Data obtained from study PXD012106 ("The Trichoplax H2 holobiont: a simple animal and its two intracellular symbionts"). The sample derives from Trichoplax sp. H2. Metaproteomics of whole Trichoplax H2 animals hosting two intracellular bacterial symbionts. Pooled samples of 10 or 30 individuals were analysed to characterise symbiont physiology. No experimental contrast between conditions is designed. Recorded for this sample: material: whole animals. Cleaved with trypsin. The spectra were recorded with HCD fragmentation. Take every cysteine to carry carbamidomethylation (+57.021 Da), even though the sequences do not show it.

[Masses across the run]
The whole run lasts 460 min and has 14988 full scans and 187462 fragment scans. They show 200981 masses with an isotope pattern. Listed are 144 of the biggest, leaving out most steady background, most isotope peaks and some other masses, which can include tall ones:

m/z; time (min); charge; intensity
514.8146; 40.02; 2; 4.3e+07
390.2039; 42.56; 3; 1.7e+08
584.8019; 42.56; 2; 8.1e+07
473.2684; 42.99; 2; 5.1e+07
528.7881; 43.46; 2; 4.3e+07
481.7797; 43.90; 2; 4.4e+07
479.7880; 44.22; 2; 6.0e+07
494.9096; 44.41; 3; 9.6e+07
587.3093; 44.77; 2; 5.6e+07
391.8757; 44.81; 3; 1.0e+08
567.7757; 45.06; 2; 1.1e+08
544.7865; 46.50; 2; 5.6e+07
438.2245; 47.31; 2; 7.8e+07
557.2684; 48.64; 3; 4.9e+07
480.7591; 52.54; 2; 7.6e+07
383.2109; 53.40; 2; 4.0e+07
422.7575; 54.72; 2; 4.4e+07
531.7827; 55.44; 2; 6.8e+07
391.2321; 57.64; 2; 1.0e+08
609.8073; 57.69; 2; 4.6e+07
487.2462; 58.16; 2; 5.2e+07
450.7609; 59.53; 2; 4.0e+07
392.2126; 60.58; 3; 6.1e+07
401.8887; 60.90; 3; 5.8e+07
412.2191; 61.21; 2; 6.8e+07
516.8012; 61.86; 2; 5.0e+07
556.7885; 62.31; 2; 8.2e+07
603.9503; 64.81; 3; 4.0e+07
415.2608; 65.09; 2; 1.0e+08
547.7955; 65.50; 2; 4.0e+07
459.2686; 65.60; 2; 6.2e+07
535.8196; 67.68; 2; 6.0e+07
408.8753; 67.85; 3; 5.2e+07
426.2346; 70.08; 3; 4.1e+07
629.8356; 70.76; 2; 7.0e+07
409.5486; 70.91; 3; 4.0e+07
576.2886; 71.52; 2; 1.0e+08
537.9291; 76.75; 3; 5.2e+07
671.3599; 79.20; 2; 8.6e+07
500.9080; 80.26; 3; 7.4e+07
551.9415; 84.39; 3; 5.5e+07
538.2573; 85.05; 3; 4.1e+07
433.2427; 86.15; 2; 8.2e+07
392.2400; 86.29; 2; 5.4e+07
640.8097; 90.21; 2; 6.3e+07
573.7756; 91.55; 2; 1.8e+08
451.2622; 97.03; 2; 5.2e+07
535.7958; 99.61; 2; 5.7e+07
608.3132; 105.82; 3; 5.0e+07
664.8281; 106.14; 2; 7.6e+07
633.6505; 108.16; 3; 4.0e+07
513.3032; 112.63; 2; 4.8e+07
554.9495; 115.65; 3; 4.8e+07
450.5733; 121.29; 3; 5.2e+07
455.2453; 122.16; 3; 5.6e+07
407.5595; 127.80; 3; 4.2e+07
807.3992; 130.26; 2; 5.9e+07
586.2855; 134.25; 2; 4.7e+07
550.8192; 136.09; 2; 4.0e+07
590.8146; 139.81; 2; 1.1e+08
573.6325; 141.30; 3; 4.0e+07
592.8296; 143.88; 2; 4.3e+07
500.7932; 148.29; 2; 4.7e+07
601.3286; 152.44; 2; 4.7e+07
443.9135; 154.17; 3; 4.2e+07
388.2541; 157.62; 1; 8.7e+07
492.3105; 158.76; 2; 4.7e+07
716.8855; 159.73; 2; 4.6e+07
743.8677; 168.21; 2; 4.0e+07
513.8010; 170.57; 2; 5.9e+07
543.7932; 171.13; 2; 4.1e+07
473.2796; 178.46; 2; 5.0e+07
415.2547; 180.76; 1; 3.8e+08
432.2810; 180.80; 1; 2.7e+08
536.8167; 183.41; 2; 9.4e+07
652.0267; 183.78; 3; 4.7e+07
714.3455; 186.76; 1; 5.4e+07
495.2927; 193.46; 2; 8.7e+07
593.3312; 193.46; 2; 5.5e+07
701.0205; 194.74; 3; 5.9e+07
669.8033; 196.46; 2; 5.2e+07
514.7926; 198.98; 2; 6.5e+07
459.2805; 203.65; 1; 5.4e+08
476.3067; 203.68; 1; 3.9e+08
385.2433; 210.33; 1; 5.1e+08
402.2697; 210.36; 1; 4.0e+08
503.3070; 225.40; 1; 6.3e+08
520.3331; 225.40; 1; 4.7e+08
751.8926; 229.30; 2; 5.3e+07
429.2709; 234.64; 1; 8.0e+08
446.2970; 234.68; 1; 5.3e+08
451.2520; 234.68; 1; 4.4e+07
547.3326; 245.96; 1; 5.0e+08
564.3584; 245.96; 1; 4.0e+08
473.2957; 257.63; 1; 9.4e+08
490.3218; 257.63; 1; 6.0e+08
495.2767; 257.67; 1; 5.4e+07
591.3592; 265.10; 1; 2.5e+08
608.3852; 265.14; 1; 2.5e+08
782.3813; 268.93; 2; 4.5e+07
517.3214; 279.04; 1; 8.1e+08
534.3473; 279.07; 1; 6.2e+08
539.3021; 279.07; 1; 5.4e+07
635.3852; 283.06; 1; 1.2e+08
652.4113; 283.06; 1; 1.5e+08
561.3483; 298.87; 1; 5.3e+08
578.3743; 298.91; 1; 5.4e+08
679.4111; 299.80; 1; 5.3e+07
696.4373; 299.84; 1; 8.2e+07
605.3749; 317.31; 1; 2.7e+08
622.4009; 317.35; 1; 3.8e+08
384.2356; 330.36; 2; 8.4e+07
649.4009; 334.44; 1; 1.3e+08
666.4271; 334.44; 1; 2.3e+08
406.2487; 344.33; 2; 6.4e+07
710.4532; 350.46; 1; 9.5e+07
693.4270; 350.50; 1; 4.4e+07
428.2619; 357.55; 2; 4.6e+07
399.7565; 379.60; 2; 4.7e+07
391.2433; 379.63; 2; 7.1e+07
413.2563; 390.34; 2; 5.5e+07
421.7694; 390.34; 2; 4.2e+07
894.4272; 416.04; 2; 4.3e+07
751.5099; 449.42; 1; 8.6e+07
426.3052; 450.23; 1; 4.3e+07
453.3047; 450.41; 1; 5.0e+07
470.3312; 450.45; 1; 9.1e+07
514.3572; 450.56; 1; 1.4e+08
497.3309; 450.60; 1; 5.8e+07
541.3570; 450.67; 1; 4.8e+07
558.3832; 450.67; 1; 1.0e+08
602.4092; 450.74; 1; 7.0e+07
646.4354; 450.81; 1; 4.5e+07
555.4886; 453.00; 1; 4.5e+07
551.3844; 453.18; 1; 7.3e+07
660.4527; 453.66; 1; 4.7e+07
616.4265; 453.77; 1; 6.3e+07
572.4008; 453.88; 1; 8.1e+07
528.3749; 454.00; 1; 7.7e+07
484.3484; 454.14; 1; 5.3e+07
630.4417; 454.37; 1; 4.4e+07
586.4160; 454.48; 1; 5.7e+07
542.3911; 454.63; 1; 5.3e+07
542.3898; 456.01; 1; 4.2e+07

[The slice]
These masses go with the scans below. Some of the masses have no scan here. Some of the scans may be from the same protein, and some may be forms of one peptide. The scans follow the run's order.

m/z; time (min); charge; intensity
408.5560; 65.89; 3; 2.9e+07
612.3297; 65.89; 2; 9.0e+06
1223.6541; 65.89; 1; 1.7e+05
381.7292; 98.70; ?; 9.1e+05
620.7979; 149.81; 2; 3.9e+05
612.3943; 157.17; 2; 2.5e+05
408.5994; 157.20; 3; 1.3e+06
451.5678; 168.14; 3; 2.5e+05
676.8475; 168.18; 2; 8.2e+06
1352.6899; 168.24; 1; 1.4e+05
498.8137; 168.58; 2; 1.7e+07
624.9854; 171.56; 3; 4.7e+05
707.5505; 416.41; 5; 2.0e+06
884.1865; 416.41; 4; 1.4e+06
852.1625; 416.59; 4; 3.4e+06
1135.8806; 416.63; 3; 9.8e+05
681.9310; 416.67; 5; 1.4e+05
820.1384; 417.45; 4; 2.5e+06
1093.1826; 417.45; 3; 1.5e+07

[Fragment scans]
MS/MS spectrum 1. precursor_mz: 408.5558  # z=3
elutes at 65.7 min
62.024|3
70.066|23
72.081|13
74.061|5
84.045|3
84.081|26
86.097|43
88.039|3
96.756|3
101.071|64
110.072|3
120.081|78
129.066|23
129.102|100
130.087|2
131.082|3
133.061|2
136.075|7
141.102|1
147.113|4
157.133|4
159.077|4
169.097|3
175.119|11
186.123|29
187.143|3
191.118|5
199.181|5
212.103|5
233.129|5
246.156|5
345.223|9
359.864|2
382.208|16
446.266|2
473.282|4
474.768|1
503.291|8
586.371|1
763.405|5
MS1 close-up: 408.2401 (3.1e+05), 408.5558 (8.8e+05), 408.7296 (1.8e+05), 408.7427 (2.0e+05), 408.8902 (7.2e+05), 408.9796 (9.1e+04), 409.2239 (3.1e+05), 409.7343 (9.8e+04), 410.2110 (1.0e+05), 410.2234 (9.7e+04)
Fragment matches: 70.066: Imm-P, 72.081: Imm-V, 74.061: Imm-T, 84.081: Imm-K-NH3, 101.071: a2, 120.081: Imm-F, 129.066: b2, 131.082: int. GT-CO, 136.075: Imm-Y, 159.077: int. GT, 175.119: y1, 186.123: int. GK, 246.156: y2, 345.223: y3, 382.208: y7++, 446.266: y4, 474.768: y9++, 503.291: y5, 763.405: y7
Likeliest peptide: GAFGKPYGTVAR
Probability correct: 99%
Source protein: Ribosomal protein L10e/L16 domain-containing protein (TRIADDRAFT_63086, B3RMZ0, Trichoplax adhaerens)

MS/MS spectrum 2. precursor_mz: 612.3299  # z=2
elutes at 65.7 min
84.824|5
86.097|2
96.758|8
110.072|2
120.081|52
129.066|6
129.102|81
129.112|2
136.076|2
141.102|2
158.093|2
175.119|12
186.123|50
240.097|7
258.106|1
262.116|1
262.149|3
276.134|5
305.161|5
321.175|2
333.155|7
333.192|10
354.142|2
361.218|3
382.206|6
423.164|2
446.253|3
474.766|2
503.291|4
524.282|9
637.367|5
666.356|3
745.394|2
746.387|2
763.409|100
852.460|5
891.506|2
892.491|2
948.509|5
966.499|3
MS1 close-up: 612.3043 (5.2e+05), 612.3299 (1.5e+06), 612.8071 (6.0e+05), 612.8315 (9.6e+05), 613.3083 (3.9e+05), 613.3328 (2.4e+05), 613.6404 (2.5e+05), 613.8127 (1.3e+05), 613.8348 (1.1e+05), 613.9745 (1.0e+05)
Same neutral mass as scan 1, in a different charge state and at about the same time. The peaks in common include scan 1's b2, y1, y5, y7, y7++ and y9++.
Fragment matches: 120.081: Imm-F, 129.066: b2, 129.112: Imm-R, 136.076: Imm-Y, 158.093: y1-NH3, 175.119: y1, 186.123: int. GK, 276.134: b3, 305.161: a4, 333.155: b4, 333.192: int. FGK, 382.206: y7++, 446.253: y8++, 474.766: y9++, 503.291: y5, 666.356: y6, 745.394: y7-H2O, 746.387: y7-NH3, 763.409: y7, 891.506: y8
Likeliest peptide: GAFGKPYGTVAR
Probability correct: 99%
Source protein: Ribosomal protein L10e/L16 domain-containing protein (TRIADDRAFT_63086, B3RMZ0, Trichoplax adhaerens)
Probably co-isolated: EQNSQIYVSR [z=2] - 258.106: b2, 262.149: y2, 361.218: y3, 524.282: y4, 637.367: y5, 852.460: y7, 966.499: y8

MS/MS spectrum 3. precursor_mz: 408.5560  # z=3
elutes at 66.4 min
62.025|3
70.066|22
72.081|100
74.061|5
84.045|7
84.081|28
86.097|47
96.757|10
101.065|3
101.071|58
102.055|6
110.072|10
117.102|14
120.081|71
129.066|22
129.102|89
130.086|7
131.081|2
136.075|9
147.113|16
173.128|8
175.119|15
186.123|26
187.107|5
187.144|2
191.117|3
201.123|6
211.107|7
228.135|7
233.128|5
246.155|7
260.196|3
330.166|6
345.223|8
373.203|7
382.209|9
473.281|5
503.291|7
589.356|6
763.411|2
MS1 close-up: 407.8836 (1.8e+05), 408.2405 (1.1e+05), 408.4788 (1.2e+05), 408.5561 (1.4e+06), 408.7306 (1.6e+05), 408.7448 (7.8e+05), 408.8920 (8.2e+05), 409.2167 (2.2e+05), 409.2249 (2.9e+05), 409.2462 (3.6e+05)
Same precursor as scan 1. Shared peaks include that scan's b2, y1, y2, y3, y5, y7 and y7++.
Fragment matches: 70.066: Imm-P, 72.081: Imm-V, 74.061: Imm-T, 84.081: Imm-K-NH3, 101.071: a2, 120.081: Imm-F, 129.066: b2, 136.075: Imm-Y, 173.128: int. TV-CO, 175.119: y1, 186.123: int. GK, 201.123: int. TV, 246.155: y2, 345.223: y3, 373.203: y7-H2O++, 382.209: y7++, 503.291: y5, 763.411: y7
Likeliest peptide: GAFGKPYGTVAR
Probability correct: 99%
Source protein: Ribosomal protein L10e/L16 domain-containing protein (TRIADDRAFT_63086, B3RMZ0, Trichoplax adhaerens)

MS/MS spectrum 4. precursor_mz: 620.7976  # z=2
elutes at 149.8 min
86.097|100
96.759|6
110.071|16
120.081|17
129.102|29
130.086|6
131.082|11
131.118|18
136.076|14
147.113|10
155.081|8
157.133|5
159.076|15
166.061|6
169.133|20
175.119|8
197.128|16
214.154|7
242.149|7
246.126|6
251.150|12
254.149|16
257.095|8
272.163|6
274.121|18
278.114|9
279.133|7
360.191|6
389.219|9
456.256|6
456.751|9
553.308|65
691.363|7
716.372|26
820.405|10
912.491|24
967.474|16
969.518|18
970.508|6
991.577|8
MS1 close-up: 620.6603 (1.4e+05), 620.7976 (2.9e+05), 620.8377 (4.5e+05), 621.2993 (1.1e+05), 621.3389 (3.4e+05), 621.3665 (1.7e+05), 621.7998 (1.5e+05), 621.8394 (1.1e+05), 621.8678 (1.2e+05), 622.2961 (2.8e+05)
Fragment matches: 86.097: Imm-L/I, 120.081: Imm-F, 129.102: y1-H2O, 130.086: y1-NH3, 147.113: y1, 246.126: a2, 274.121: b2, 691.363: y6, 820.405: y7, 967.474: y8
Likeliest peptide: ICFELTNESK
Probability correct: 90%
Source protein: pyridoxal 5'-phosphate synthase (TRIADDRAFT_53373, B3RP21, Trichoplax adhaerens)
Probably co-isolated: SALGPVYPPSPR [z=2] - 159.076: b2, 175.119: y1, 272.163: b3, 456.256: y4, 553.308: y5, 716.372: y6, 912.491: y8, 969.518: y9

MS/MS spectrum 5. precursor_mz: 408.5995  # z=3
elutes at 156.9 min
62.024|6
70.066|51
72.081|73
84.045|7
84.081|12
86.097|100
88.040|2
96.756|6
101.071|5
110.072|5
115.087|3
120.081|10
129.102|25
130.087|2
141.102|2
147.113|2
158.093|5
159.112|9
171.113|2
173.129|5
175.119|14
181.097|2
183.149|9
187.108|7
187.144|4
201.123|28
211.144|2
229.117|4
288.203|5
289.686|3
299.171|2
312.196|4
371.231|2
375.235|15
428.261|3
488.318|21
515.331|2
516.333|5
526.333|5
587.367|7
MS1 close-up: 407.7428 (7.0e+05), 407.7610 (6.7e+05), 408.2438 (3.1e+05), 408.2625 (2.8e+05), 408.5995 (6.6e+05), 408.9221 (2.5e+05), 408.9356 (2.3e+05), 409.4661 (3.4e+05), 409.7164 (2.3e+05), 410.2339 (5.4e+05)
Fragment matches: 70.066: Imm-P, 72.081: Imm-V, 84.045: Imm-Q-NH3, 84.081: Imm-K-NH3, 86.097: Imm-L/I, 101.071: Imm-Q, 158.093: y1-NH3, 171.113: int. IG, 173.129: int. IS-CO, 175.119: y1, 201.123: int. IS, 211.144: b2-NH3, 288.203: y2, 299.171: int. IGQ, 312.196: b6++, 375.235: y3, 488.318: y4, 516.333: b10-H2O++, 526.333: b5
Likeliest peptide: VKIGQPLISIR
Probability correct: 99%
Source protein: Ribosomal protein L10e/L16 domain-containing protein (TRIADDRAFT_63086, B3RMZ0, Trichoplax adhaerens)

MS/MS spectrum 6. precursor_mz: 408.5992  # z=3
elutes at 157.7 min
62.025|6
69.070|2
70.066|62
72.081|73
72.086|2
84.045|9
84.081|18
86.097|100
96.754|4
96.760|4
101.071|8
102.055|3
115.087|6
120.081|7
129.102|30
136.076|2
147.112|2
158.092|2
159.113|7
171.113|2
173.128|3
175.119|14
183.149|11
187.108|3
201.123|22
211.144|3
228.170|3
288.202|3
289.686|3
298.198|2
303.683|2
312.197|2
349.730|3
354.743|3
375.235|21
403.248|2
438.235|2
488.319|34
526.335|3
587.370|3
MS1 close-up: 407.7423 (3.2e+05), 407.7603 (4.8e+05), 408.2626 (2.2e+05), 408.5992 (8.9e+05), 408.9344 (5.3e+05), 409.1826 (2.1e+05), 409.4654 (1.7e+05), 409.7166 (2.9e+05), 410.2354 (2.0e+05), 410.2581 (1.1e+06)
Same precursor as scan 5. Recurring here: scan 5's b5, b6++, y1, y2, y3 and y4.
Fragment matches: 70.066: Imm-P, 72.081: Imm-V, 84.045: Imm-Q-NH3, 84.081: Imm-K-NH3, 86.097: Imm-L/I, 101.071: Imm-Q, 158.092: y1-NH3, 171.113: int. IG, 173.128: int. IS-CO, 175.119: y1, 201.123: int. IS, 211.144: b2-NH3, 228.170: b2, 288.202: y2, 303.683: b6-NH3++, 312.197: b6++, 349.730: y6++, 375.235: y3, 488.319: y4, 526.335: b5
Likeliest peptide: VKIGQPLISIR
Probability correct: 99%
Source protein: Ribosomal protein L10e/L16 domain-containing protein (TRIADDRAFT_63086, B3RMZ0, Trichoplax adhaerens)

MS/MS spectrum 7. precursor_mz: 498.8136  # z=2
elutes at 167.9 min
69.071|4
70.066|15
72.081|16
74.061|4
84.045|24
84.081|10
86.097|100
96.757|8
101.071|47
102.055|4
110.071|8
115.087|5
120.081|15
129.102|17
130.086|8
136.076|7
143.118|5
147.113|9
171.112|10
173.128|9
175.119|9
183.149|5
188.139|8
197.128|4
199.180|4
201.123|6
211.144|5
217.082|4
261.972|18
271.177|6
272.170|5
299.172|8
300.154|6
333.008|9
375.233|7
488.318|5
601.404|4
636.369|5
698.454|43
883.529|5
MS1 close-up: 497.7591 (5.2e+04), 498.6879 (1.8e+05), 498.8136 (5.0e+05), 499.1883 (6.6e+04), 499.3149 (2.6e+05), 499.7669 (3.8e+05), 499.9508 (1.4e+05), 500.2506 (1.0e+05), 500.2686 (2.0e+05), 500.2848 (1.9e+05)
Relative to scan 6, the neutral mass is about 227.16 Da lighter. Shared peaks include that scan's y1, y3 and y4. Shifted by that mass: that scan's b5 to 299.172 (b3 here).
Fragment matches: 70.066: Imm-P, 84.045: Imm-Q-NH3, 86.097: Imm-L/I, 101.071: Imm-Q, 143.118: a2, 171.112: b2, 173.128: int. IS-CO, 175.119: y1, 183.149: int. PL-CO, 201.123: int. IS, 211.144: int. PL, 271.177: a3, 299.172: b3, 375.233: y3, 488.318: y4, 601.404: y5, 698.454: y6, 883.529: y8
Likeliest peptide: IGQPLISIR
Probability correct: 99%
Source protein: Ribosomal protein L10e/L16 domain-containing protein (TRIADDRAFT_63086, B3RMZ0, Trichoplax adhaerens)

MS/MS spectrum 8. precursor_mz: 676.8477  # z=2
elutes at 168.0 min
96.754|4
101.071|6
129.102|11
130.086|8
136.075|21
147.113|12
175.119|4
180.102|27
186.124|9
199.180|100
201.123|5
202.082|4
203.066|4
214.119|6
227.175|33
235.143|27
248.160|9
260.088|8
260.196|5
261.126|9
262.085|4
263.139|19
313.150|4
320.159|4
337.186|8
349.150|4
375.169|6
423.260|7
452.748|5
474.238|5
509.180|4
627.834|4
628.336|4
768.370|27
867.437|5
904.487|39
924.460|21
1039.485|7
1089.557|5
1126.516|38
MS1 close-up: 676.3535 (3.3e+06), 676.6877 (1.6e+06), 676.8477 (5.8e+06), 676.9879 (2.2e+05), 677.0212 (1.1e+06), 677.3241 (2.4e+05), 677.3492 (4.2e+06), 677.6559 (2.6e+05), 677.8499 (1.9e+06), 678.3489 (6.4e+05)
Fragment matches: 101.071: Imm-Q, 129.102: y1-H2O, 130.086: y1-NH3, 136.075: Imm-Y, 147.113: y1, 199.180: a2, 201.123: int. LS, 203.066: int. SD, 214.119: int. GVG, 227.175: b2, 260.088: int. SDG, 260.196: y2, 423.260: y3, 509.180: int. GCQY, 768.370: y6, 867.437: y7, 924.460: y8, 1039.485: y9, 1126.516: y10
Likeliest peptide: LLSDGVGCQYLK
Probability correct: 99%
Source protein: Ribosomal protein L10e/L16 domain-containing protein (TRIADDRAFT_63086, B3RMZ0, Trichoplax adhaerens)

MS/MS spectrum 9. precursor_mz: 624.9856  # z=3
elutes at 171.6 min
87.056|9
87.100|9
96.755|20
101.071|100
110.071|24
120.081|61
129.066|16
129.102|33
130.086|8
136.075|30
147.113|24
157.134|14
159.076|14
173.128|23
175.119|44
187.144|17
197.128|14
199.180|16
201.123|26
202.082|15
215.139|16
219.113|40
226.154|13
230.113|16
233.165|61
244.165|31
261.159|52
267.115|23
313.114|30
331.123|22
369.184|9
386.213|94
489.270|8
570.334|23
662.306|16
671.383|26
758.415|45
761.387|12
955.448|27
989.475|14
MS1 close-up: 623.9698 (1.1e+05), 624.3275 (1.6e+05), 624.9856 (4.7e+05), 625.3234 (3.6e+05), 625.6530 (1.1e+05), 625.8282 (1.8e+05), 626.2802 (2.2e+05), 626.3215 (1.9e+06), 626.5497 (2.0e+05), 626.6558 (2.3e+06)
Fragment matches: 87.056: Imm-N, 101.071: Imm-Q, 175.119: y1, 230.113: int. SAA, 313.114: b3-H2O, 331.123: b3, 369.184: y3-NH3, 386.213: y3, 570.334: y5, 671.383: y6, 758.415: y7
Likeliest peptide: DSQISAAISNQSTAIPNR
Probability correct: 90%
Source protein: pyridoxal 5'-phosphate synthase (TRIADDRAFT_53373, B3RP21, Trichoplax adhaerens)

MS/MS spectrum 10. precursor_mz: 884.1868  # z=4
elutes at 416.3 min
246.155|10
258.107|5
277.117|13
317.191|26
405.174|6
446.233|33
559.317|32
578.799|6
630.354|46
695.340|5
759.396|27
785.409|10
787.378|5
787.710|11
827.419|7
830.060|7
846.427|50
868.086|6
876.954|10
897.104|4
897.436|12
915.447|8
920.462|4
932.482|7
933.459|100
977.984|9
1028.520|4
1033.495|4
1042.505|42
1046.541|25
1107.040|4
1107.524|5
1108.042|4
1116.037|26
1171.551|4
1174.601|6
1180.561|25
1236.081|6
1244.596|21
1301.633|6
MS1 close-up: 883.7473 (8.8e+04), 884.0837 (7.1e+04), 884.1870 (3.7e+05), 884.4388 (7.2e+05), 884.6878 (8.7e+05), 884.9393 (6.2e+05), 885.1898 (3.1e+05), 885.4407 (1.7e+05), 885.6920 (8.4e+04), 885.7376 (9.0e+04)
Fragment matches: 246.155: y2, 258.107: int. EQ, 277.117: int. EF, 317.191: y3, 405.174: int. FEQ, 446.233: y4, 559.317: y5, 578.799: y11-H2O++, 630.354: y6, 695.340: b18+++, 759.396: y7, 785.409: b7, 787.378: b20+++, 787.710: b20+++ isotope, 827.419: b14++, 830.060: b21+++, 846.427: y8, 868.086: y23+++, 876.954: b15++, 915.447: b8-NH3, 920.462: b16++, 932.482: b8, 933.459: y9, 977.984: b17++, 1033.495: b18-H2O++, 1042.505: b18++, 1046.541: y10, 1107.040: b19-H2O++, 1107.524: b19-NH3++, 1116.037: b19++, 1171.551: b20-H2O++, 1174.601: y11, 1180.561: b20++, 1236.081: b21-NH3++, 1244.596: b21++
Likeliest peptide: KKANVEDFPTCIHLVSDEFEQLSSEALEAAR
Probability correct: 99%
Source protein: Ribosomal protein L10e/L16 domain-containing protein (TRIADDRAFT_63086, B3RMZ0, Trichoplax adhaerens)

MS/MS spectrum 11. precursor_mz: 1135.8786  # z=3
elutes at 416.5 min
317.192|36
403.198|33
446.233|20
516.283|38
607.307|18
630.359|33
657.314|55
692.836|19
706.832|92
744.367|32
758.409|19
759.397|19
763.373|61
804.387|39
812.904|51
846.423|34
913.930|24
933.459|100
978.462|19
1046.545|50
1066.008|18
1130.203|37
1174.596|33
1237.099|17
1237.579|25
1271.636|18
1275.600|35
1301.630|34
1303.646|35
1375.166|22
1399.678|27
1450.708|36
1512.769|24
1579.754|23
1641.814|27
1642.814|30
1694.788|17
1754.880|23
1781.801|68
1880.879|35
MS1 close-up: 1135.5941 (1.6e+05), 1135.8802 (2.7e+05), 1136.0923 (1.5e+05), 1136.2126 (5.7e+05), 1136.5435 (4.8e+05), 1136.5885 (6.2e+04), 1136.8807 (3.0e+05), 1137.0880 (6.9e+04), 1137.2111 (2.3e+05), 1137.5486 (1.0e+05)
Against scan 10, the neutral mass is about 128.10 Da lighter. Shared peaks include scan 10's y3, y4, y6, y7, y8, y9, y10 and y11. Moved by the same mass, divided by the ion's charge: that scan's b7 to 657.314 (b6 here), b8 to 804.387 (b7 here), b14++ to 763.373 (b13++ here), b15++ to 812.904 (b14++ here), b17++ to 913.930 (b16++ here).
Fragment matches: 317.192: y3, 446.233: y4, 630.359: y6, 657.314: b6, 706.832: b12++, 759.397: y7, 763.373: b13++, 804.387: b7, 812.904: b14++, 846.423: y8, 913.930: b16++, 933.459: y9, 978.462: b17++, 1046.545: y10, 1066.008: y19++, 1130.203: parent-NH3+++, 1174.596: y11, 1237.099: b21++, 1275.600: b11, 1301.630: y23++, 1303.646: y12, 1375.166: y24++, 1450.708: y13, 1579.754: y14, 1694.788: y15, 1781.801: y16, 1880.879: y17
Likeliest peptide: KANVEDFPTCIHLVSDEFEQLSSEALEAAR
Probability correct: 99%
Source protein: Ribosomal protein L10e/L16 domain-containing protein (TRIADDRAFT_63086, B3RMZ0, Trichoplax adhaerens)

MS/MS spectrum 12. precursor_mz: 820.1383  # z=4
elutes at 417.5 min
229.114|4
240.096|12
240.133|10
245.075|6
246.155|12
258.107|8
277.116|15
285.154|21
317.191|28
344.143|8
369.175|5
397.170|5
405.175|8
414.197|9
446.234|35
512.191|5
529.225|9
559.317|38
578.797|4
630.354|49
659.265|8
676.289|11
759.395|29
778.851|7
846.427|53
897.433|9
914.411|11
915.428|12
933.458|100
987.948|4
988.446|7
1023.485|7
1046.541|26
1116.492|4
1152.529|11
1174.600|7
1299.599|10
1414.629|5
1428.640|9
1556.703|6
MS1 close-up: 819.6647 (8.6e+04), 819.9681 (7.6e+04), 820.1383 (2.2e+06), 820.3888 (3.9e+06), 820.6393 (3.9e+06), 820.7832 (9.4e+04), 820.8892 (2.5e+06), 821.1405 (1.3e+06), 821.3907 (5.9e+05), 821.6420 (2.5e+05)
Against scan 11, the neutral mass is about 128.09 Da lighter. The peaks in common include scan 11's y3, y4, y6, y7, y8, y9, y10 and y11. Shifted by that mass, divided by the ion's charge: scan 11's b6 to 529.225 (b5 here), b7 to 676.289 (b6 here), b17++ to 914.411 (b16++ here).
Fragment matches: 240.096: int. EQ-H2O, 245.075: int. ED, 246.155: y2, 258.107: int. EQ, 277.116: int. EF, 285.154: b3, 317.191: y3, 344.143: int. VED, 397.170: b4-NH3, 405.175: int. FEQ, 414.197: b4, 446.234: y4, 512.191: b5-NH3, 529.225: b5, 559.317: y5, 578.797: y11-H2O++, 630.354: y6, 659.265: b6-NH3, 676.289: b6, 759.395: y7, 846.427: y8, 914.411: b16++, 933.458: y9, 987.948: b17++, 988.446: b17++ isotope, 1046.541: y10, 1116.492: b19++, 1174.600: y11
Likeliest peptide: ANVEDFPTCIHLVSDEFEQLSSEALEAAR
Probability correct: 99%
Source protein: Ribosomal protein L10e/L16 domain-containing protein (TRIADDRAFT_63086, B3RMZ0, Trichoplax adhaerens)

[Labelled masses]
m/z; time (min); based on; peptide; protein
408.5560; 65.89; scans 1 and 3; GAFGKPYGTVAR; Ribosomal protein L10e/L16 domain-containing protein (B3RMZ0)
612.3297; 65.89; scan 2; GAFGKPYGTVAR; Ribosomal protein L10e/L16 domain-containing protein (B3RMZ0)
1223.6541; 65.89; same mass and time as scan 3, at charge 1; GAFGKPYGTVAR; Ribosomal protein L10e/L16 domain-containing protein (B3RMZ0)
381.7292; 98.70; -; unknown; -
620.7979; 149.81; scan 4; ICFELTNESK; pyridoxal 5'-phosphate synthase (B3RP21)
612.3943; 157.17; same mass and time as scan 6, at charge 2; VKIGQPLISIR; Ribosomal protein L10e/L16 domain-containing protein (B3RMZ0)
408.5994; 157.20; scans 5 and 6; VKIGQPLISIR; Ribosomal protein L10e/L16 domain-containing protein (B3RMZ0)
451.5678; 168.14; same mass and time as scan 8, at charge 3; LLSDGVGCQYLK; Ribosomal protein L10e/L16 domain-containing protein (B3RMZ0)
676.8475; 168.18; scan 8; LLSDGVGCQYLK; Ribosomal protein L10e/L16 domain-containing protein (B3RMZ0)
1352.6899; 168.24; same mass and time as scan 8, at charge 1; LLSDGVGCQYLK; Ribosomal protein L10e/L16 domain-containing protein (B3RMZ0)
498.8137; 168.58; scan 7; IGQPLISIR; Ribosomal protein L10e/L16 domain-containing protein (B3RMZ0)
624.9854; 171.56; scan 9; DSQISAAISNQSTAIPNR; pyridoxal 5'-phosphate synthase (B3RP21)
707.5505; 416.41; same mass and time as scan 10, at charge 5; KKANVEDFPTCIHLVSDEFEQLSSEALEAAR; Ribosomal protein L10e/L16 domain-containing protein (B3RMZ0)
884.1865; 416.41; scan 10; KKANVEDFPTCIHLVSDEFEQLSSEALEAAR; Ribosomal protein L10e/L16 domain-containing protein (B3RMZ0)
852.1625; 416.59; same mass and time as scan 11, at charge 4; KANVEDFPTCIHLVSDEFEQLSSEALEAAR; Ribosomal protein L10e/L16 domain-containing protein (B3RMZ0)
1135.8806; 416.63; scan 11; KANVEDFPTCIHLVSDEFEQLSSEALEAAR; Ribosomal protein L10e/L16 domain-containing protein (B3RMZ0)
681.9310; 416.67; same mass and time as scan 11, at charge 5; KANVEDFPTCIHLVSDEFEQLSSEALEAAR; Ribosomal protein L10e/L16 domain-containing protein (B3RMZ0)
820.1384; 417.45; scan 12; ANVEDFPTCIHLVSDEFEQLSSEALEAAR; Ribosomal protein L10e/L16 domain-containing protein (B3RMZ0)
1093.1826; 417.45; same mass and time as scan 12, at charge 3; ANVEDFPTCIHLVSDEFEQLSSEALEAAR; Ribosomal protein L10e/L16 domain-containing protein (B3RMZ0)

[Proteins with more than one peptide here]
- Scans 1, 2, 3, 5, 6, 7, 8, 10, 11 and 12: 7 peptides of Ribosomal protein L10e/L16 domain-containing protein (TRIADDRAFT_63086, B3RMZ0, Trichoplax adhaerens). These scans cover residues 39-69, 117-139 and 190-201 of its 214 residues.
- Scans 4 and 9: 2 peptides of pyridoxal 5'-phosphate synthase (TRIADDRAFT_53373, B3RP21, Trichoplax adhaerens). These scans cover residues 139-156 and 206-215 of its 223 residues.